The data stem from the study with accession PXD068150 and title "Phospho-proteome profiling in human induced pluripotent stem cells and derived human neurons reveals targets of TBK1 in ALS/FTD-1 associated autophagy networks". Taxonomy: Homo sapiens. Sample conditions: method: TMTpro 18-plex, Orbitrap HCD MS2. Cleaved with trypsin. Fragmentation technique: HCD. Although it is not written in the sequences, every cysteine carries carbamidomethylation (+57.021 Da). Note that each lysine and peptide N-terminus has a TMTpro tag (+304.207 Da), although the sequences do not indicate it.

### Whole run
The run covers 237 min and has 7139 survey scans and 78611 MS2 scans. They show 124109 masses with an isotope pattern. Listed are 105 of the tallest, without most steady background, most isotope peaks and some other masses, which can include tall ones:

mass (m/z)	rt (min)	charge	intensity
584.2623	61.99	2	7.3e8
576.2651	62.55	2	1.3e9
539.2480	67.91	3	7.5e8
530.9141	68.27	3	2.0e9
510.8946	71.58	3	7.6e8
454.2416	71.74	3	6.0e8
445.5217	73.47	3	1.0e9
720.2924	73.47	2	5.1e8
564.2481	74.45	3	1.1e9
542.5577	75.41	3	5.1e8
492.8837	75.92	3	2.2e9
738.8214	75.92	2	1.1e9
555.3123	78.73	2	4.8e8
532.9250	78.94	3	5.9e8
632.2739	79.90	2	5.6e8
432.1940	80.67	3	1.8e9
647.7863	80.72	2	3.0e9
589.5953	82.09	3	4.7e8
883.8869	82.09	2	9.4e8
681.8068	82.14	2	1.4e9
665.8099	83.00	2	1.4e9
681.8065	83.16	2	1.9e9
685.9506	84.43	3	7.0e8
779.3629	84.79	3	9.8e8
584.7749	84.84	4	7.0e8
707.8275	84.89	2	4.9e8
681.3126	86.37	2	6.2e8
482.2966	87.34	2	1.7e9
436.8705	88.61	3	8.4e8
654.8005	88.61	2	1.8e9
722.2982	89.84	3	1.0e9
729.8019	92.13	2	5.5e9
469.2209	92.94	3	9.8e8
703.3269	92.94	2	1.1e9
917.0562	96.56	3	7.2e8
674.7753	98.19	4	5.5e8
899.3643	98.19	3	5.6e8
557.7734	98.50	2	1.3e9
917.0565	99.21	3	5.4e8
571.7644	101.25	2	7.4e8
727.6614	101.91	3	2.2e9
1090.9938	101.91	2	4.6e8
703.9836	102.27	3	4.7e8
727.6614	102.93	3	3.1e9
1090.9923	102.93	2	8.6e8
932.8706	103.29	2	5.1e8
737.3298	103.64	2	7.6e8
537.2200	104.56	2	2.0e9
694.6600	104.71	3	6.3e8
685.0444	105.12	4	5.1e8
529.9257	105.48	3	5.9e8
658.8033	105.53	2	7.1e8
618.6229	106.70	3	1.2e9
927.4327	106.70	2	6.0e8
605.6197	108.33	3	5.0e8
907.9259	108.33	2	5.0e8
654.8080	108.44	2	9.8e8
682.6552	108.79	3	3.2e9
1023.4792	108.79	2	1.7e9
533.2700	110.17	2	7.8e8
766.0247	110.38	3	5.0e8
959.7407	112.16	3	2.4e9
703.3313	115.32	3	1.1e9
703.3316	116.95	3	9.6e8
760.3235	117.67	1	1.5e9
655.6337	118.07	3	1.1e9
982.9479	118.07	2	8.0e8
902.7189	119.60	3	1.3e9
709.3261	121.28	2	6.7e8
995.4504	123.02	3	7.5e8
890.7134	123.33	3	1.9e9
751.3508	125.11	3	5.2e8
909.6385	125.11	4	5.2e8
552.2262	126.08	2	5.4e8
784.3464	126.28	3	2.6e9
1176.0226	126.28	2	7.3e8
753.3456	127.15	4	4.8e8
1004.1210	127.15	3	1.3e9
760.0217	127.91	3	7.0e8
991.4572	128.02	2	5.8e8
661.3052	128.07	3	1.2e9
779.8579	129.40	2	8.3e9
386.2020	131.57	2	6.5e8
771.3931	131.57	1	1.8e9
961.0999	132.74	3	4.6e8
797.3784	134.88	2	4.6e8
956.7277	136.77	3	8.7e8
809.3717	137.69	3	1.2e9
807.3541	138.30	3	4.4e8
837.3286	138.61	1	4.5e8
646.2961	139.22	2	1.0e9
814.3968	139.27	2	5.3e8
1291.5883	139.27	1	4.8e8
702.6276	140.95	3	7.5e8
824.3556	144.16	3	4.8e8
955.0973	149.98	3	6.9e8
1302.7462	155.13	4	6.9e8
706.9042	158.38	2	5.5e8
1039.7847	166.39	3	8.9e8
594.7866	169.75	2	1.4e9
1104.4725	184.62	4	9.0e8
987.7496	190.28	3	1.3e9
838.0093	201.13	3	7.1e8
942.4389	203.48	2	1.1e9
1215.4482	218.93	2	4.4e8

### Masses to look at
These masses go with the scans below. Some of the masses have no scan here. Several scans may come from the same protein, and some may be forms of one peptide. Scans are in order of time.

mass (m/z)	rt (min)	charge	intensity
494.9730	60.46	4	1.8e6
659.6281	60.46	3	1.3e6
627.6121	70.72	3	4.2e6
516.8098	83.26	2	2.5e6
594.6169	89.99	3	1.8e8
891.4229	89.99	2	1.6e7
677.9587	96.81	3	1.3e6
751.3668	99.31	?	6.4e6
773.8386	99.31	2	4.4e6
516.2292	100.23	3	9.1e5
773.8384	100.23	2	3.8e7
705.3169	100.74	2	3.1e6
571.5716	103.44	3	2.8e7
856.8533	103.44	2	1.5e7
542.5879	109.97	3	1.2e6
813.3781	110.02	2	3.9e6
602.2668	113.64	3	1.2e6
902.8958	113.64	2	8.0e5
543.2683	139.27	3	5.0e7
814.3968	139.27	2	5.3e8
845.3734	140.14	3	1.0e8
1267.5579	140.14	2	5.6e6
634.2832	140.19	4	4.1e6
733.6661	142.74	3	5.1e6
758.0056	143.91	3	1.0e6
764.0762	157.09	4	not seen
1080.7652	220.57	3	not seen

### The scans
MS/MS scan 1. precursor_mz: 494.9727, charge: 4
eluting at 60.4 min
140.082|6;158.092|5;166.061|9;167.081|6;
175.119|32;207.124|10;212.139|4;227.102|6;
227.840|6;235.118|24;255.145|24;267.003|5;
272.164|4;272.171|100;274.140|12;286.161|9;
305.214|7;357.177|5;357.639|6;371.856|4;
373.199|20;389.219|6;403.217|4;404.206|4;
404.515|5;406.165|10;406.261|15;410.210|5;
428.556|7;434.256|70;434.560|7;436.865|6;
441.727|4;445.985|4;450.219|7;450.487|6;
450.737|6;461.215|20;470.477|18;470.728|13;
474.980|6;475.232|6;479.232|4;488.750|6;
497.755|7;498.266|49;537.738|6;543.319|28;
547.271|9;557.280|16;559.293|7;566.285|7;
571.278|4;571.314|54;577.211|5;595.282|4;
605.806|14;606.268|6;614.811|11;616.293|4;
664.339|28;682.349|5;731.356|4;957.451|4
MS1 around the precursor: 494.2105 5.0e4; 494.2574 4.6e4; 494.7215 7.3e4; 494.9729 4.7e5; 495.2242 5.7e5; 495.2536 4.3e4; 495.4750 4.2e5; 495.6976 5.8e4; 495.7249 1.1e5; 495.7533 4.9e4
Interpretation: EHPHSRS[Phospho]PS[Phospho]PEPR
Probability correct: 75%
Competing matches: EHPHS[Phospho]RSPS[Phospho]PEPR, probability 20%; EHPHS[Phospho]RS[Phospho]PSPEPR, probability 5%
Localization is not certain.
Protein: Tight junction protein 2 (TJP2, Q9UDY2)
Peak assignments, taking the likeliest candidate:
158.09,y1-NH3
175.12,y1
207.12,internal-HP-CO
227.10,internal-PE
235.12,internal-HP
255.15,y2-NH3
272.17,y2
286.16,b2^2
305.21,whole tag
403.22,b4^2
406.26,a1
434.26,b1
470.48,prec-H3PO4^4
470.73,prec-H3PO4^4+i
498.27,y4
537.74,y9-H3PO4^2
543.32,a2
559.29,b7-H3PO4^2
571.31,b2
606.27,y10-H3PO4^2
664.34,y6-H3PO4

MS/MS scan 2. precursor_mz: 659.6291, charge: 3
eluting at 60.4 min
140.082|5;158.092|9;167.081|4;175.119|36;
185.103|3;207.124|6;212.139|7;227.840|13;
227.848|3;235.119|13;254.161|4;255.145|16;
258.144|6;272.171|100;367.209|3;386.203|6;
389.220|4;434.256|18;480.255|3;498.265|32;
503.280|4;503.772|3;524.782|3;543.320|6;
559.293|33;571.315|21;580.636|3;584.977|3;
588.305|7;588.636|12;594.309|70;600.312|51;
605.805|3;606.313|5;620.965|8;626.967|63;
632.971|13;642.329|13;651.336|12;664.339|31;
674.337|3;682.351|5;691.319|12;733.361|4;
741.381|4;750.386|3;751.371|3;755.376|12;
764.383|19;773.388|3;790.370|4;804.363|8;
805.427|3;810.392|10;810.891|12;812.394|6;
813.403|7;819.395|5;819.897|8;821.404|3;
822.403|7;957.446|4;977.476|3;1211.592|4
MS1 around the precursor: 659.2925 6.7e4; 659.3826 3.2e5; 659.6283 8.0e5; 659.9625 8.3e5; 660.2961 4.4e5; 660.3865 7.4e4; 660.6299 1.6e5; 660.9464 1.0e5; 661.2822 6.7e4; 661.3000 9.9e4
Interpretation: EHPHSRS[Phospho]PS[Phospho]PEPR
Probability correct: 75%
Competing matches: EHPHS[Phospho]RSPS[Phospho]PEPR, probability 15%; EHPHS[Phospho]RS[Phospho]PSPEPR, probability 5%
Localization is not certain.
Protein: Tight junction protein 2 (TJP2, Q9UDY2)
Peak assignments, taking the likeliest candidate:
158.09,y1-NH3
175.12,y1
207.12,internal-HP-CO
235.12,internal-HP
254.16,y2-H2O
255.15,y2-NH3
272.17,y2
434.26,b1
480.26,y4-H2O
498.27,y4
524.78,b6^2
543.32,a2
559.29,b7-H3PO4^2
571.32,b2
626.97,prec-H3PO4^3
664.34,y6-H3PO4
691.32,b9-H3PO4^2
804.36,b11-H3PO4^2
805.43,b4

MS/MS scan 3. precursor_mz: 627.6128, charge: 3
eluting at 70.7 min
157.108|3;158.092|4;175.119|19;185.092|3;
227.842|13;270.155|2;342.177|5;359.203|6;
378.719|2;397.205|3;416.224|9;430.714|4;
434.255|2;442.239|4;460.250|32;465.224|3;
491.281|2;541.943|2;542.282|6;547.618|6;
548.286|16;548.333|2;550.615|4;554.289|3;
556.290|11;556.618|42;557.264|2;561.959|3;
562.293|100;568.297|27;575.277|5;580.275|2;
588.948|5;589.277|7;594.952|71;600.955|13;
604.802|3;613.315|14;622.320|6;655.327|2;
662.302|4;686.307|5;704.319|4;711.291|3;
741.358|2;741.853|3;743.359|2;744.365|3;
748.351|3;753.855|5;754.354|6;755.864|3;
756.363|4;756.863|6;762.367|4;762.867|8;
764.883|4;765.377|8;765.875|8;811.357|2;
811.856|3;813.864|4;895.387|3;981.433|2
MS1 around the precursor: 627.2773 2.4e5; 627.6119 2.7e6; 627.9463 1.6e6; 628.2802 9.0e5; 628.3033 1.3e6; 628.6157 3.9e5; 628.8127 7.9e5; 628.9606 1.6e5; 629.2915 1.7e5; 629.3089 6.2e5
Interpretation: ERPS[Phospho]S[Phospho]REDTPSR
Probability correct: 99%
Competing matches: n/a
Protein: Tight junction protein 2 (TJP2, Q9UDY2)
Peak assignments:
157.11,y1-H2O
158.09,y1-NH3
175.12,y1
342.18,y3-NH3
359.20,y3
378.72,b4-H3PO4^2
430.71,y7^2
434.26,b1
442.24,y4-H2O
460.25,y4
465.22,y8-H3PO4^2
557.26,y5-H2O
575.28,y5
594.95,prec-H3PO4^3
662.30,b8-H3PO4^2
686.31,y6-H2O
704.32,y6
711.29,b8^2

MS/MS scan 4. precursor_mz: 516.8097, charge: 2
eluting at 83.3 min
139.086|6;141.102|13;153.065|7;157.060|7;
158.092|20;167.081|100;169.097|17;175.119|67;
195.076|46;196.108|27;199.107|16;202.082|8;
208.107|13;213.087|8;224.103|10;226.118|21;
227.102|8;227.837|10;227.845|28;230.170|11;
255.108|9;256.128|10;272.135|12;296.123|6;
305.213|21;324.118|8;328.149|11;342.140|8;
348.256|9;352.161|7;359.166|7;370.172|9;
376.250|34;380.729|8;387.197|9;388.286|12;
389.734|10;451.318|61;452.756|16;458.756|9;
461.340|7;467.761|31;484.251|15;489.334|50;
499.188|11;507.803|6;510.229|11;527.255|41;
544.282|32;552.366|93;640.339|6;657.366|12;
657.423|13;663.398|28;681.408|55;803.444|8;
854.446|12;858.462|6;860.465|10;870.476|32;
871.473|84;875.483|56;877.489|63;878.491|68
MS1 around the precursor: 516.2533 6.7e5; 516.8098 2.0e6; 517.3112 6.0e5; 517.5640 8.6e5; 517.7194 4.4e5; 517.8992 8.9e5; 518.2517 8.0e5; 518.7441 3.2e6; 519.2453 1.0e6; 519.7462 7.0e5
Interpretation: AIPASNR
Probability correct: 95%
Competing matches: n/a
Protein: DNA excision repair protein ERCC-6-like (ERCC6L, Q2NKX8)
Peak assignments:
158.09,y1-NH3
175.12,y1
256.13,internal-PAS
272.14,y2-NH3
305.21,whole tag
348.26,a1
359.17,y3-NH3
370.17,internal-PASN
376.25,b1
461.34,a2
489.33,b2
507.80,prec-H2O^2
527.26,y5-NH3
544.28,y5
640.34,y6-NH3
657.37,y6
657.42,b4

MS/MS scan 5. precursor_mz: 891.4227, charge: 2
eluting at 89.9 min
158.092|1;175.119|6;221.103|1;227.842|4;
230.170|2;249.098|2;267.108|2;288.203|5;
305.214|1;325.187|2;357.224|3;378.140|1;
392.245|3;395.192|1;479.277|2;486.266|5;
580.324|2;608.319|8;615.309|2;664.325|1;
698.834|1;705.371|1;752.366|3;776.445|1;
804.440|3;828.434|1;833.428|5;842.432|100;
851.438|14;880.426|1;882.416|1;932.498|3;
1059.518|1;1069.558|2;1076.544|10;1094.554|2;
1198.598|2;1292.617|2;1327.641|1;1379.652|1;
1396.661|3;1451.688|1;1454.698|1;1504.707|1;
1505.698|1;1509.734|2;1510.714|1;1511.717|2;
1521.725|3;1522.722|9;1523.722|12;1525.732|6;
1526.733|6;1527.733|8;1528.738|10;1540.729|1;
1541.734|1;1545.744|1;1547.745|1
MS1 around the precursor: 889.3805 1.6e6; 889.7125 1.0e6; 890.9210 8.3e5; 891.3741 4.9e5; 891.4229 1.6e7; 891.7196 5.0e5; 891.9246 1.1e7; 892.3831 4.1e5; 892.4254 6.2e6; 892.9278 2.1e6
Interpretation: SSEPVQHEES[Phospho]IR
Probability correct: 99%
Competing matches: n/a
Protein: Tight junction protein 2 (TJP2, Q9UDY2)
Peak assignments:
158.09,y1-NH3
175.12,y1
249.10,internal-HE-H2O
267.11,internal-HE
288.20,y2
305.21,whole tag
325.19,internal-PVQ
357.22,y3-H3PO4
392.25,b1
479.28,b2
486.27,y4-H3PO4
580.32,a3
608.32,b3
615.31,y5-H3PO4
664.33,b9^2
698.83,b10-H3PO4^2
705.37,b4
752.37,y6-H3PO4
776.45,a5
804.44,b5
842.43,prec-H3PO4^2
880.43,y7-H3PO4
882.42,prec-H2O^2
932.50,b6
1069.56,b7
1076.54,y9-H3PO4
1198.60,b8
1292.62,y11-H3PO4
1327.64,b9
1396.66,b10-H3PO4
1509.73,b11-H3PO4

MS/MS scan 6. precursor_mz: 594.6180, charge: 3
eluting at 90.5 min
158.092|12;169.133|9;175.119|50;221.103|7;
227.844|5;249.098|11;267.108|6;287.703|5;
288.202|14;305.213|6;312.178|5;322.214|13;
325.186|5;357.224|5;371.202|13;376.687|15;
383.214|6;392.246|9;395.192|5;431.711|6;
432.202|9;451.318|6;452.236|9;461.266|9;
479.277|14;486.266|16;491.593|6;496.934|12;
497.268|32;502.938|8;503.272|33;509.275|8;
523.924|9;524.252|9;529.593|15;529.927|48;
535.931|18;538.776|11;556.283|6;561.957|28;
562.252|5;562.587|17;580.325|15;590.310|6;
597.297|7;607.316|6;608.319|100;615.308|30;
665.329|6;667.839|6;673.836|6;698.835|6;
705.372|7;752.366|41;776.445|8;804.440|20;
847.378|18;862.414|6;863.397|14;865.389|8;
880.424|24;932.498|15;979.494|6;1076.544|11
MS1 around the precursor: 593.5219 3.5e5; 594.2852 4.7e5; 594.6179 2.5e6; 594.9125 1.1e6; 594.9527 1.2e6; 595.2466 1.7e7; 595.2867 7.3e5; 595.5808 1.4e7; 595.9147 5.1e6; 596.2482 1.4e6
The same neutral mass as scan 5, in a different charge state. Recurring here: scan 5's b1, b2, b3, b4, b5, b6, y1 and y2.
Interpretation: SSEPVQHEES[Phospho]IR
Probability correct: 99%
Competing matches: n/a
Protein: Tight junction protein 2 (TJP2, Q9UDY2)
Peak assignments:
158.09,y1-NH3
175.12,y1
249.10,internal-HE-H2O
267.11,internal-HE
288.20,y2
305.21,whole tag
325.19,internal-PVQ
357.22,y3-H3PO4
376.69,y6-H3PO4^2
392.25,b1
461.27,b2-H2O
479.28,b2
486.27,y4-H3PO4
538.78,y9-H3PO4^2
561.96,prec-H3PO4^3
580.33,a3
590.31,b3-H2O
608.32,b3
615.31,y5-H3PO4
698.84,b10-H3PO4^2
705.37,b4
752.37,y6-H3PO4
776.45,a5
804.44,b5
880.42,y7-H3PO4
932.50,b6
979.49,y8-H3PO4
1076.54,y9-H3PO4

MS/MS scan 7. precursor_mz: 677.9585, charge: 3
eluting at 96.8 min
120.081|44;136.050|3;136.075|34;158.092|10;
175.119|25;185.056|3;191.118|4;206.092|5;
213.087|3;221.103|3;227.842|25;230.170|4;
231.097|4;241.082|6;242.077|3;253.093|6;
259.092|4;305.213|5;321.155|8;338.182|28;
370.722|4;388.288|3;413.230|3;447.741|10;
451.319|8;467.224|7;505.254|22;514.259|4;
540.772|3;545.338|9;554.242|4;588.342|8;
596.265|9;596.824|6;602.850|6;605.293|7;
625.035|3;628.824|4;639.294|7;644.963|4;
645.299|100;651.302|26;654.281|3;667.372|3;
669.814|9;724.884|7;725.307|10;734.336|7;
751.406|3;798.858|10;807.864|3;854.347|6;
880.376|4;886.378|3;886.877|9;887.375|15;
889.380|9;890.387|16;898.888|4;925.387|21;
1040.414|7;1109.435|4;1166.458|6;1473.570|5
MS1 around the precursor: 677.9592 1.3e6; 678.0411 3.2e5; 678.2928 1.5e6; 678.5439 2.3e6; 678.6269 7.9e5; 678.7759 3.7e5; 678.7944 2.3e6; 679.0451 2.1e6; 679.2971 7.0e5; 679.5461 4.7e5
Interpretation: RGSYGS[Phospho]DAEEEEYR
Probability correct: 99%
Competing matches: n/a
Protein: Tight junction protein 2 (TJP2, Q9UDY2)
Peak assignments:
136.08,immonium Y
158.09,y1-NH3
175.12,y1
231.10,internal-EE-CO
241.08,internal-EE-H2O
259.09,internal-EE
305.21,whole tag
321.16,y2-NH3
338.18,y2
413.23,b5^2
447.74,b6-H3PO4^2
467.22,y3
505.25,b7-H3PO4^2
540.77,b8-H3PO4^2
554.24,b7^2
588.34,b3-NH3
596.27,y4
605.29,b9-H3PO4^2
645.30,prec-H3PO4^3
654.28,b9^2
669.81,b10-H3PO4^2
725.31,y5
734.34,b11-H3PO4^2
751.41,b4-NH3
798.86,b12-H3PO4^2
854.35,y6
925.39,y7
1040.41,y8
1109.44,y9-H3PO4
1166.46,y10-H3PO4
1473.57,y13-H3PO4

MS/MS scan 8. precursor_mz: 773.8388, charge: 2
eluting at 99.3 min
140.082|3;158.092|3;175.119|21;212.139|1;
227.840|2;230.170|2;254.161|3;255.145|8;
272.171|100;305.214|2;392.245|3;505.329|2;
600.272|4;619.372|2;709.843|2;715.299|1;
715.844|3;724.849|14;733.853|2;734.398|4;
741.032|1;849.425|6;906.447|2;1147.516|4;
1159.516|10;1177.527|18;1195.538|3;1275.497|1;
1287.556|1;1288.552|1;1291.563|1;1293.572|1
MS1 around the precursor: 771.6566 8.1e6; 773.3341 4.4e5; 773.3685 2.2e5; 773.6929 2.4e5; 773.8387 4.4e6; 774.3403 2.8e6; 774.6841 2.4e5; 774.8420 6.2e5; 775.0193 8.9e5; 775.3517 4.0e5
Interpretation: SLNDDGSS[Phospho]DPR
Probability correct: 50%
Competing matches: SLNDDGS[Phospho]SDPR, probability 50%
Localization is not certain.
Protein: Atrophin-1 (ATN1, P54259)
Peak assignments, taking the likeliest candidate:
158.09,y1-NH3
175.12,y1
254.16,y2-H2O
255.15,y2-NH3
272.17,y2
305.21,whole tag
392.25,b1
505.33,b2
600.27,y6-H3PO4
619.37,b3
715.30,y7-H3PO4
724.85,prec-H3PO4^2
734.40,b4
849.43,b5
906.45,b6
1177.53,b9-H3PO4
1275.50,b9

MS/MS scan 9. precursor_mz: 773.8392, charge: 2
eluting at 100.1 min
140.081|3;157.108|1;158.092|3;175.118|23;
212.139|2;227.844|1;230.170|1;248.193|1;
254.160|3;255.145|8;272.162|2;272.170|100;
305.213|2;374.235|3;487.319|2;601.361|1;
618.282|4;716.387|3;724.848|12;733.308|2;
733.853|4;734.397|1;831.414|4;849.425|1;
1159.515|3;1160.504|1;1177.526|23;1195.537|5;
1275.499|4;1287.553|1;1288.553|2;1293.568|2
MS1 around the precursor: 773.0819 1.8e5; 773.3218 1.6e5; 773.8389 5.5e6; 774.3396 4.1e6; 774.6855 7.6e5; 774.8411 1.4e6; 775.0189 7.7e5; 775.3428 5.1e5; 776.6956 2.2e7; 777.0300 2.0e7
Interpretation: S[Phospho]LNDDGSSDPR
Probability correct: 99%
Competing matches: n/a
Protein: Atrophin-1 (ATN1, P54259)
Peak assignments:
157.11,y1-H2O
158.09,y1-NH3
175.12,y1
254.16,y2-H2O
255.15,y2-NH3
272.17,y2
305.21,whole tag
487.32,b2-H3PO4
601.36,b3-H3PO4
618.28,y6
716.39,b4-H3PO4
724.85,prec-H3PO4^2
733.31,y7
831.41,b5-H3PO4
1177.53,b9-H3PO4
1275.50,b9

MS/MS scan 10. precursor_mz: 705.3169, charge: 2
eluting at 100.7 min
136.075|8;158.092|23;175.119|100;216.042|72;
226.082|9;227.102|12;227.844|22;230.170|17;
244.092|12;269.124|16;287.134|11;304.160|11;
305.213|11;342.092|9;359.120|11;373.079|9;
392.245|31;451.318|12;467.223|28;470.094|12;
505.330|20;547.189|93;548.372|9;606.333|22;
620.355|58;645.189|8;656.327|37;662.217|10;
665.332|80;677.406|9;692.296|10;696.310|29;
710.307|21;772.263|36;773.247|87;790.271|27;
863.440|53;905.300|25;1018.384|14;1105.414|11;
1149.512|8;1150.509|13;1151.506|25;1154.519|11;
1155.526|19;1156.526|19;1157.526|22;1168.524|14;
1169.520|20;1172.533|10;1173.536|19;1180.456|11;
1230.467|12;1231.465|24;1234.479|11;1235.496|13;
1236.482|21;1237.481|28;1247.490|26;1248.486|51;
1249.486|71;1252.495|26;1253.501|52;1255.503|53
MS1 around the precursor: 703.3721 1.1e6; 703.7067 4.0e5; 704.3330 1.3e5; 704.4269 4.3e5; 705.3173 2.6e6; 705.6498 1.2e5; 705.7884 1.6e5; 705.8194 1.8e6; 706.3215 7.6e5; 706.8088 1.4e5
Interpretation: SIDQDY[Phospho]ER
Probability correct: 99%
Competing matches: n/a
Protein: Tight junction protein 2 (TJP2, Q9UDY2)
Peak assignments:
136.08,immonium Y
158.09,y1-NH3
175.12,y1
216.04,immonium Y(ph)
244.09,internal-DQ
287.13,y2-NH3
304.16,y2
305.21,whole tag
359.12,internal-DQD
373.08,internal-Y[Phospho]E
392.25,b1
505.33,b2
547.19,y3
620.36,b3
645.19,y4-NH3
656.33,prec-H3PO4^2
662.22,y4
696.31,prec-H2O^2
772.26,y5-H2O
773.25,y5-NH3
790.27,y5
863.44,b5
905.30,y6
1018.38,y7

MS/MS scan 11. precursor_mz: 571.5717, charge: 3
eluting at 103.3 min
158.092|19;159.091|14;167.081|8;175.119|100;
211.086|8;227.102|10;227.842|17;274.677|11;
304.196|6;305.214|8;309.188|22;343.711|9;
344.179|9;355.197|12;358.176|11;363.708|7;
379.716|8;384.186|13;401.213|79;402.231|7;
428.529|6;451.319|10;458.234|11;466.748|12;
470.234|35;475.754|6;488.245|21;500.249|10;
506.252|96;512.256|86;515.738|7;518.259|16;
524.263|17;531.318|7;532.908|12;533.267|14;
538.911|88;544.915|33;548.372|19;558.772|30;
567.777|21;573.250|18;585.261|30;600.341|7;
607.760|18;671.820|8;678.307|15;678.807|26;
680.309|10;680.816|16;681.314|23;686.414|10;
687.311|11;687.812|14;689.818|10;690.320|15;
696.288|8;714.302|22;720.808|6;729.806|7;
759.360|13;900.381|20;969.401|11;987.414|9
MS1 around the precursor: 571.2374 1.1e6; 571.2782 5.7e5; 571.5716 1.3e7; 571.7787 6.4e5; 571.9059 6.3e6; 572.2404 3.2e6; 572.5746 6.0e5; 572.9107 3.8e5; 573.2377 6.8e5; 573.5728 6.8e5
Interpretation: SRS[Phospho]WEDS[Phospho]PER
Probability correct: 85%
Competing matches: S[Phospho]RSWEDS[Phospho]PER, probability 15%
Localization is not certain.
Protein: Tight junction protein 2 (TJP2, Q9UDY2)
Peak assignments, taking the likeliest candidate:
158.09,y1-NH3
159.09,immonium W
175.12,y1
227.10,internal-PE
274.68,b2^2
305.21,whole tag
309.19,b3-H3PO4^2
358.18,b3^2
384.19,y3-NH3
401.21,y3
402.23,b4-H3PO4^2
466.75,b5-H3PO4^2
470.23,y4-H3PO4
515.74,b5^2
524.26,b6-H3PO4^2
531.32,b2-NH3
538.91,prec-H3PO4^3
573.25,b6^2
585.26,y5-H3PO4
607.76,b7-H3PO4^2
714.30,y6-H3PO4
720.81,b9-H3PO4^2
900.38,y7-H3PO4

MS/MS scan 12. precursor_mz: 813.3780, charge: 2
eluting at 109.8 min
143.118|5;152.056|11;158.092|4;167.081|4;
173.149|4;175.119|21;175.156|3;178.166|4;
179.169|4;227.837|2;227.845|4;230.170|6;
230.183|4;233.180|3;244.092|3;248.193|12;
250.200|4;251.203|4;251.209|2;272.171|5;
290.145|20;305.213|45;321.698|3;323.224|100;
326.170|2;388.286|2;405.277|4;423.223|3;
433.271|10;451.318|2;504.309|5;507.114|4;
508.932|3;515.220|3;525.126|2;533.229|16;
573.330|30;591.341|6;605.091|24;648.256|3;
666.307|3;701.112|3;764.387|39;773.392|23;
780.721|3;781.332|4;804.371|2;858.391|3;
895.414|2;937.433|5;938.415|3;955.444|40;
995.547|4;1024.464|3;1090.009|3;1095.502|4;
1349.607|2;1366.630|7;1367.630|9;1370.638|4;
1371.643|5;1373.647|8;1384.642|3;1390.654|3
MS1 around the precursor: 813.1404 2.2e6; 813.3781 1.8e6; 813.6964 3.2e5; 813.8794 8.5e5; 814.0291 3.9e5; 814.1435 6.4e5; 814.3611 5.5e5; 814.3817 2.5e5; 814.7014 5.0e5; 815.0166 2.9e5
Interpretation: QAS[Phospho]PPLDQDDR
Probability correct: 99%
Competing matches: n/a
Protein: Tight junction protein 2 (TJP2, Q9UDY2)
Peak assignments:
158.09,y1-NH3
175.12,y1
290.15,y2
305.21,whole tag
326.17,internal-PLD
405.28,a1
423.22,internal-PPLD
433.27,b1
504.31,b2
515.22,y4-H2O
533.23,y4
573.33,b3-H3PO4
648.26,y5
666.31,internal-PPLDQD
764.39,prec-H3PO4^2
804.37,prec-H2O^2
858.39,y7
937.43,y8-H2O
938.42,y8-NH3
955.44,y8
995.55,b7-H3PO4
1024.46,y9-H3PO4
1095.50,y10-H3PO4

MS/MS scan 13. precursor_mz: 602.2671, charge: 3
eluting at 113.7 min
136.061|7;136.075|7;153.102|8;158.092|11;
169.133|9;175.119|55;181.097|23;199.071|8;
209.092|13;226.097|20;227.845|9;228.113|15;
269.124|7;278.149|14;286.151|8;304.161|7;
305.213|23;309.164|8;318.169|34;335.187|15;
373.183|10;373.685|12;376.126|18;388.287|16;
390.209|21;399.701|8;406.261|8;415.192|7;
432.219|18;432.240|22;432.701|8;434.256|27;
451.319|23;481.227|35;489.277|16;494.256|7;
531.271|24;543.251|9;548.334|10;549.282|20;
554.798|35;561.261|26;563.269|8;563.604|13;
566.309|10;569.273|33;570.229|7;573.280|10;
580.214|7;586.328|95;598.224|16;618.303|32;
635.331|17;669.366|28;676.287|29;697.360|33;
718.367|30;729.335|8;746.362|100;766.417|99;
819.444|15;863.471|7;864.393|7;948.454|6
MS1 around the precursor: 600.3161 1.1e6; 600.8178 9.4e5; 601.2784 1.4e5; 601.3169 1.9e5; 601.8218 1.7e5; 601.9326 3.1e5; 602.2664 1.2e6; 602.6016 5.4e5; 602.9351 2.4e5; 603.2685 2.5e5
Interpretation: EDS[Phospho]QPPT[Phospho]PVSQR
Probability correct: 99%
Competing matches: n/a
Protein: Zinc finger protein ubi-d4 (DPF2, Q92785)
Peak assignments:
158.09,y1-NH3
175.12,y1
286.15,y2-NH3
305.21,whole tag
335.19,y6-H3PO4^2
373.18,y3-NH3
376.13,internal-PPT[Phospho]
390.21,y3
406.26,a1
432.24,y8-H3PO4^2
432.70,y7^2
434.26,b1
481.23,y8^2
489.28,y4
531.27,b2-H2O
549.28,b2
586.33,y5
618.30,b3-H3PO4
669.37,y6-H3PO4
746.36,b4-H3PO4
766.42,y7-H3PO4
863.47,y8-H3PO4
864.39,y7

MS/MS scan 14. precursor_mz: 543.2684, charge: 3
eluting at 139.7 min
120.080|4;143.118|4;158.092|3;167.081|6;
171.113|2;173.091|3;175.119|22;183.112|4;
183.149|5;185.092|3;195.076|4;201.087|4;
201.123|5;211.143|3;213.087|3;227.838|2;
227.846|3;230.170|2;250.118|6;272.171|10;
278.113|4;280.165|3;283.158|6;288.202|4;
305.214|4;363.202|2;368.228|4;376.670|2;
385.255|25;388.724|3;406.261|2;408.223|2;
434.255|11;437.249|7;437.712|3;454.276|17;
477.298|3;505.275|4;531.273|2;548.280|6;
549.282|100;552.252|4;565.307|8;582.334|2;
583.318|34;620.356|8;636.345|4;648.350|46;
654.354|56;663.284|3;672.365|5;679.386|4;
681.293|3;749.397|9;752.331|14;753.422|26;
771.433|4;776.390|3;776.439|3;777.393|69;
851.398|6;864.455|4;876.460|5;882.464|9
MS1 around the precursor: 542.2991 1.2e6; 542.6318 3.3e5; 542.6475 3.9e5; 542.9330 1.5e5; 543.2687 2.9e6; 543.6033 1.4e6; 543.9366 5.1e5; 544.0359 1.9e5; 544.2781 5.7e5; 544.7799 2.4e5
Interpretation: EDVEVAES[Phospho]PLR
Probability correct: 99%
Competing matches: n/a
Protein: Nuclear pore complex protein Nup88 (NUP88, Q99567)
Peak assignments:
143.12,internal-VA-CO
158.09,y1-NH3
171.11,internal-VA
173.09,internal-AE-CO
175.12,y1
183.15,internal-PL-CO
201.09,internal-AE
211.14,internal-PL
288.20,y2
305.21,whole tag
368.23,y3-NH3
376.67,y6^2
385.26,y3
406.26,a1
434.26,b1
454.28,y4-H3PO4
531.27,b2-H2O
549.28,b2
552.25,y4
583.32,y5-H3PO4
620.36,a3
648.35,b3
654.35,y6-H3PO4
663.28,y5-H2O
681.29,y5
749.40,a4
752.33,y6
753.42,y7-H3PO4
777.39,b4
851.40,y7
876.46,b5
882.46,y8-H3PO4

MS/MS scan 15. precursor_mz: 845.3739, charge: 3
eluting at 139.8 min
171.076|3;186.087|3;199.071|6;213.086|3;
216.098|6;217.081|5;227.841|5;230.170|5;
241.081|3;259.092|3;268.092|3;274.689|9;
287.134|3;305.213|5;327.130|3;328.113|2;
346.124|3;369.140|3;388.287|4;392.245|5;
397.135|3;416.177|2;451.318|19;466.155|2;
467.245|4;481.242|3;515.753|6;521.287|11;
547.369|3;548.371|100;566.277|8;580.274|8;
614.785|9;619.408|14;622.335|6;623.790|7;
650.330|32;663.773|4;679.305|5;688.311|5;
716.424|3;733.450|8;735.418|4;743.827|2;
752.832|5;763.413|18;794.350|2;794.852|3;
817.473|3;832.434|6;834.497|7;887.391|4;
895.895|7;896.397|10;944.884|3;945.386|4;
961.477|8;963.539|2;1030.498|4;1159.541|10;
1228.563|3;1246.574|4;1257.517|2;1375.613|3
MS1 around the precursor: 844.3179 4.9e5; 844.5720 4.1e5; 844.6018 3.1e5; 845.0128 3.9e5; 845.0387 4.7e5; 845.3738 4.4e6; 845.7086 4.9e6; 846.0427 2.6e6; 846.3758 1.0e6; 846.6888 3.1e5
Interpretation: SEEIS[Phospho]ES[Phospho]ESEETNAPK
Probability correct: 75%
Competing matches: SEEIS[Phospho]ESES[Phospho]EETNAPK, probability 20%
Localization is not certain.
Protein: Atrophin-1 (ATN1, P54259)
Peak assignments, taking the likeliest candidate:
186.09,internal-NA
199.07,internal-ES-H2O
216.10,internal-TN
217.08,internal-ES
241.08,internal-EE-H2O
259.09,internal-EE
274.69,y2^2
287.13,internal-TNA
305.21,whole tag
328.11,internal-ESE-H2O
346.12,internal-ESE
392.25,b1
416.18,internal-ETNA
451.32,y1
521.29,b2
548.37,y2
619.41,y3
622.34,a3
650.33,b3
716.42,y4-NH3
733.45,y4
735.42,a4
763.41,b4
817.47,y5-NH3
832.43,b5-H3PO4
834.50,y5
961.48,b6-H3PO4
963.54,y6
1257.52,b8-H3PO4

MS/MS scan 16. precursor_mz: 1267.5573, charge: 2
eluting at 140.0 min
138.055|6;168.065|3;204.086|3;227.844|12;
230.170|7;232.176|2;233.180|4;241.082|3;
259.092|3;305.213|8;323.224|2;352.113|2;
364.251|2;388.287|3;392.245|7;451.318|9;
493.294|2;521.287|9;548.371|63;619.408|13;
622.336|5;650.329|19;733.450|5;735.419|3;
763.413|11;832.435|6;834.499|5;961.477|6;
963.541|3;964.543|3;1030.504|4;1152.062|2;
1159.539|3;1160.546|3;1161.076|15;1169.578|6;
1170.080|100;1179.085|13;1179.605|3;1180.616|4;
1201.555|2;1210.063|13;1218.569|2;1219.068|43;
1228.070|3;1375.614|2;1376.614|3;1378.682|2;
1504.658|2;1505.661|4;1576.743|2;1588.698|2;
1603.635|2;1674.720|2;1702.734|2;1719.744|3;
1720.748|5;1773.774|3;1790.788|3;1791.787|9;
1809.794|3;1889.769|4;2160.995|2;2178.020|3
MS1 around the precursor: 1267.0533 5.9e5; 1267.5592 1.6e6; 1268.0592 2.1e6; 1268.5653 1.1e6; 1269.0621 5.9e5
Interpretation: SEEIS[Phospho]ES[Phospho]ESEETNAPK
Probability correct: 85%
Competing matches: SEEIS[Phospho]ESES[Phospho]EETNAPK, probability 10%
Localization is not certain.
Protein: Atrophin-1 (ATN1, P54259)
Peak assignments, taking the likeliest candidate:
305.21,whole tag
364.25,a1
392.25,b1
451.32,y1
493.29,a2
521.29,b2
548.37,y2
619.41,y3
622.34,a3
650.33,b3
733.45,y4
735.42,a4
763.41,b4
832.44,b5-H3PO4
834.50,y5
961.48,b6-H3PO4
963.54,y6
964.54,y6+i
1179.61,y8
1180.62,y8+i
1218.57,prec-H3PO4^2

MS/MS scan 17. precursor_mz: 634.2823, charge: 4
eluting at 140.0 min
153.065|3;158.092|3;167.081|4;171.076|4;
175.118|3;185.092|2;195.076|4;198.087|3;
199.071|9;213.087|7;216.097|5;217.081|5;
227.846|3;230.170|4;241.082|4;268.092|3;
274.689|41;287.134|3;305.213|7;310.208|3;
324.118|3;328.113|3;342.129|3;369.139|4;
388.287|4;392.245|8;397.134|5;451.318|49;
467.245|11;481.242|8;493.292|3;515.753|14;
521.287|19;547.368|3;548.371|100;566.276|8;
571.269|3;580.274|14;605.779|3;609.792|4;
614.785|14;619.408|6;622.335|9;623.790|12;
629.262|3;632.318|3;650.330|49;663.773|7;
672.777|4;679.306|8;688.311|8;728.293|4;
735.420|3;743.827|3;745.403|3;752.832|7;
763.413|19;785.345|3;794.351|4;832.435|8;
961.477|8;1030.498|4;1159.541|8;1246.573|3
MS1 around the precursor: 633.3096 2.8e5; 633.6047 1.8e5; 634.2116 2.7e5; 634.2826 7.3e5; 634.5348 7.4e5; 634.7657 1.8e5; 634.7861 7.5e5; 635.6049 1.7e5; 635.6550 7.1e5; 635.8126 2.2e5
The same neutral mass as scan 16, in a different charge state and at about the same time. The peaks in common include scan 16's b1, b2, b3, b4, y1, y2 and y3.
Interpretation: SEEIS[Phospho]ES[Phospho]ESEETNAPK
Probability correct: 80%
Competing matches: SEEIS[Phospho]ESES[Phospho]EETNAPK, probability 15%
Localization is not certain.
Protein: Atrophin-1 (ATN1, P54259)
Peak assignments, taking the likeliest candidate:
198.09,internal-TN-H2O
199.07,internal-ES-H2O
216.10,internal-TN
217.08,internal-ES
274.69,y2^2
287.13,internal-TNA
305.21,whole tag
310.21,y3^2
392.25,b1
451.32,y1
493.29,a2
521.29,b2
548.37,y2
609.79,prec-H3PO4^4
619.41,y3
622.34,a3
632.32,b3-H2O
650.33,b3
735.42,a4
745.40,b4-H2O
763.41,b4
832.44,b5-H3PO4
961.48,b6-H3PO4

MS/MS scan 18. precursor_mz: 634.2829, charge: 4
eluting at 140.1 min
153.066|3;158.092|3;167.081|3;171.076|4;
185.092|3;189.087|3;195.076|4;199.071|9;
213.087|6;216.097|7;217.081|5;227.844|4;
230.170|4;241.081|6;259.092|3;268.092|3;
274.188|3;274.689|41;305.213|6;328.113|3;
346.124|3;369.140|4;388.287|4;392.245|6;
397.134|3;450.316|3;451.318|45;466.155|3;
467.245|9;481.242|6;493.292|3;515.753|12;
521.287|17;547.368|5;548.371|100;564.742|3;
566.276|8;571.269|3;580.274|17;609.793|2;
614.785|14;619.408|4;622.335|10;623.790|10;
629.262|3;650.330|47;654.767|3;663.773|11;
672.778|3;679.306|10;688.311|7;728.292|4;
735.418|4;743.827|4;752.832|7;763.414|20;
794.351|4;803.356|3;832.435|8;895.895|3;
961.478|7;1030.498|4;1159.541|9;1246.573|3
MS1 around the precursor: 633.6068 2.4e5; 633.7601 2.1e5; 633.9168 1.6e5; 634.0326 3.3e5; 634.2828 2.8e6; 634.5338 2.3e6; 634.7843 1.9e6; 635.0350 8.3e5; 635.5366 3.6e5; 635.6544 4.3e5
The same neutral mass as scan 16, in a different charge state and at about the same time. Recurring here: scan 16's b1, b2, b3, b4, y1, y2 and y3.
Interpretation: SEEIS[Phospho]ES[Phospho]ESEETNAPK
Probability correct: 95%
Competing matches: n/a
Protein: Atrophin-1 (ATN1, P54259)
Peak assignments:
189.09,internal-ES-CO
199.07,internal-ES-H2O
216.10,internal-TN
217.08,internal-ES
241.08,internal-EE-H2O
259.09,internal-EE
274.69,y2^2
305.21,whole tag
328.11,internal-ESE-H2O
346.12,internal-ESE
392.25,b1
451.32,y1
493.29,a2
521.29,b2
548.37,y2
609.79,prec-H3PO4^4
619.41,y3
622.34,a3
650.33,b3
735.42,a4
763.41,b4
832.44,b5-H3PO4
961.48,b6-H3PO4

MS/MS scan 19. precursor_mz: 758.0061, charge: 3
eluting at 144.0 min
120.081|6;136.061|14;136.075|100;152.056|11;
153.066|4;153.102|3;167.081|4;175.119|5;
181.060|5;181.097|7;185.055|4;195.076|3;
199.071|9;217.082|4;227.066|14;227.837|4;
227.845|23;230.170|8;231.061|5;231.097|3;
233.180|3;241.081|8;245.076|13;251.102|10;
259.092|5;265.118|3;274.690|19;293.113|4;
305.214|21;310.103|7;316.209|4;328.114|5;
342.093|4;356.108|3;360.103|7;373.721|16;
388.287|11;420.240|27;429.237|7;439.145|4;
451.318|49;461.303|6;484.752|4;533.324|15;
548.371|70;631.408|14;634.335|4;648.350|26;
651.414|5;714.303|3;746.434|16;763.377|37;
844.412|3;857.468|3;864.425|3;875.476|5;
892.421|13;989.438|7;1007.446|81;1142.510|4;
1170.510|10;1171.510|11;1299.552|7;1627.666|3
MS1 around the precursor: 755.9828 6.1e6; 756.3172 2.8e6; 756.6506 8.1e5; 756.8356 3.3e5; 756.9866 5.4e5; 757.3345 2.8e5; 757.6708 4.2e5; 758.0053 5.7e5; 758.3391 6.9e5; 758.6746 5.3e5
Interpretation: DLDDEDYEEDT[Phospho]PK
Probability correct: 99%
Competing matches: n/a
Protein: Zinc finger protein ubi-d4 (DPF2, Q92785)
Peak assignments:
136.08,immonium Y
217.08,internal-DE-CO
227.07,internal-DE-H2O
231.06,internal-DD
231.10,internal-EE-CO
241.08,internal-EE-H2O
245.08,internal-DE
259.09,internal-EE
265.12,internal-YE-CO
274.69,y2^2
293.11,internal-YE
305.21,whole tag
316.21,y3-H3PO4^2
342.09,internal-DDE-H2O
360.10,internal-DDE
373.72,y4-H3PO4^2
420.24,b1
451.32,y1
533.32,b2
548.37,y2
631.41,y3-H3PO4
648.35,b3
746.43,y4-H3PO4
763.38,b4
844.41,y4
864.43,a5
875.48,y5-H3PO4
892.42,b5
989.44,b6-H2O
1007.45,b6
1142.51,a7
1170.51,b7
1171.51,b7+i
1299.55,b8

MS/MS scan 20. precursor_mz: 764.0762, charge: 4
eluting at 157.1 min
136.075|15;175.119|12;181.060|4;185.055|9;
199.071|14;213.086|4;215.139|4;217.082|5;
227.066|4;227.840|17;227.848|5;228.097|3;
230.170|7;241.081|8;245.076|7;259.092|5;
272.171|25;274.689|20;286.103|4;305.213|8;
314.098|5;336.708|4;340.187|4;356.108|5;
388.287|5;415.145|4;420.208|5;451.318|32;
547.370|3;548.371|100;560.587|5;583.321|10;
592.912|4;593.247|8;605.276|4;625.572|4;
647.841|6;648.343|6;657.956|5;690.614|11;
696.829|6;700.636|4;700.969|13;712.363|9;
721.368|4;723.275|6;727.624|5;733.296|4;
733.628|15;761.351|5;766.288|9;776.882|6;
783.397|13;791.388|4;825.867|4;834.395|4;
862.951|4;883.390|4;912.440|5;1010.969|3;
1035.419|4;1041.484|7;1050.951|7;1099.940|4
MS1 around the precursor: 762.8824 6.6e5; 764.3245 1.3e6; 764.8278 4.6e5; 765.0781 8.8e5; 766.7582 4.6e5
Interpretation: no reliable match

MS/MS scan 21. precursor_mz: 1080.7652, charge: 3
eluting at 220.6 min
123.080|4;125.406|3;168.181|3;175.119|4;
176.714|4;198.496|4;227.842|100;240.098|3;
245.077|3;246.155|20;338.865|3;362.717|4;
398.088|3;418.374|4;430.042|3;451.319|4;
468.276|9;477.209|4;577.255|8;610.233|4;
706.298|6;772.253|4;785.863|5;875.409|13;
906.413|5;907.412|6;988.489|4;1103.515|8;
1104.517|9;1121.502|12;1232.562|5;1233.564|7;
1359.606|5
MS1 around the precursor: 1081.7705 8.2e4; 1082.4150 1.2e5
Interpretation: YYEDLDEVS[Phospho]S[Phospho]TS[Phospho]SVSQSLESEDAR
Probability correct: 10%
Competing matches: YYEDLDEVS[Phospho]STS[Phospho]S[Phospho]VSQSLESEDAR, probability 10%; YYEDLDEVS[Phospho]S[Phospho]TSS[Phospho]VSQSLESEDAR, probability 10%; YYEDLDEVSS[Phospho]TS[Phospho]S[Phospho]VSQSLESEDAR, probability 10%
Localization is not certain.
Protein: Nuclear pore complex protein Nup214 (NUP214, P35658), if the peptide is right
Peak assignments, taking the likeliest candidate:
175.12,y1
246.16,y2
468.28,b1
577.26,y5
706.30,y6
875.41,b4
906.41,y8
988.49,b5
1103.52,b6
1104.52,b6+i
1121.50,y10
1232.56,b7

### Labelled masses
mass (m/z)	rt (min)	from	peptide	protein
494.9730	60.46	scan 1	EHPHSRS[Phospho]PS[Phospho]PEPR (site uncertain)	TJP2
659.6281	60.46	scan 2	EHPHSRS[Phospho]PS[Phospho]PEPR (site uncertain)	TJP2
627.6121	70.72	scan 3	ERPS[Phospho]S[Phospho]REDTPSR	TJP2
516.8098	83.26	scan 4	AIPASNR	ERCC6L
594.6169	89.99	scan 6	SSEPVQHEES[Phospho]IR	TJP2
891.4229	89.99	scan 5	SSEPVQHEES[Phospho]IR	TJP2
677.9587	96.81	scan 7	RGSYGS[Phospho]DAEEEEYR	TJP2
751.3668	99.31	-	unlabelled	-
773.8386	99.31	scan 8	SLNDDGSS[Phospho]DPR (site uncertain)	ATN1
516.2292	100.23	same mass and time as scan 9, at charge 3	S[Phospho]LNDDGSSDPR	ATN1
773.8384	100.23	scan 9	S[Phospho]LNDDGSSDPR	ATN1
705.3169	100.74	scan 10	SIDQDY[Phospho]ER	TJP2
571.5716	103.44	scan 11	SRS[Phospho]WEDS[Phospho]PER (site uncertain)	TJP2
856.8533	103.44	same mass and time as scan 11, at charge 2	SRS[Phospho]WEDS[Phospho]PER (site uncertain)	TJP2
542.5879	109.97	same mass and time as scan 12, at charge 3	QAS[Phospho]PPLDQDDR	TJP2
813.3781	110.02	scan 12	QAS[Phospho]PPLDQDDR	TJP2
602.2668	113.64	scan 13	EDS[Phospho]QPPT[Phospho]PVSQR	DPF2
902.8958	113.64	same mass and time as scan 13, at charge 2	EDS[Phospho]QPPT[Phospho]PVSQR	DPF2
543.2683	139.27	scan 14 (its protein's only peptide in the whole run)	EDVEVAES[Phospho]PLR	NUP88 (rests on one peptide)
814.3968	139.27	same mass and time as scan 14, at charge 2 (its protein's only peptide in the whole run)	EDVEVAES[Phospho]PLR	NUP88 (rests on one peptide)
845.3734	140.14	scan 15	SEEIS[Phospho]ES[Phospho]ESEETNAPK (site uncertain)	ATN1
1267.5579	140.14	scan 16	SEEIS[Phospho]ES[Phospho]ESEETNAPK (site uncertain)	ATN1
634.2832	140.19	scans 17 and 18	SEEIS[Phospho]ES[Phospho]ESEETNAPK	ATN1
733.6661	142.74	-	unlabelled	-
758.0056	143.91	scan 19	DLDDEDYEEDT[Phospho]PK	DPF2
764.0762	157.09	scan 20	unlabelled	-
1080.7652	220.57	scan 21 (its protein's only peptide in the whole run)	YYEDLDEVS[Phospho]S[Phospho]TS[Phospho]SVSQSLESEDAR (only a guess)	NUP214, if the peptide is right (rests on one peptide)

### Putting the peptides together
- Scans 1, 2, 3, 5, 6, 7, 10, 11 and 12: 7 peptides of Tight junction protein 2 (TJP2, Q9UDY2). These scans cover residues 128-138, 168-177, 244-251, 288-300, 437-448, 952-963 and 1154-1167 of its 1190 residues.
- Scans 8, 9, 15, 16, 17 and 18: 2 peptides of Atrophin-1 (ATN1, P54259). These scans cover residues 73-88 and 112-122 of its 1190 residues.
- Scans 13 and 19: 2 peptides of Zinc finger protein ubi-d4 (DPF2, Q92785). These scans cover residues 166-178 and 242-253 of its 391 residues.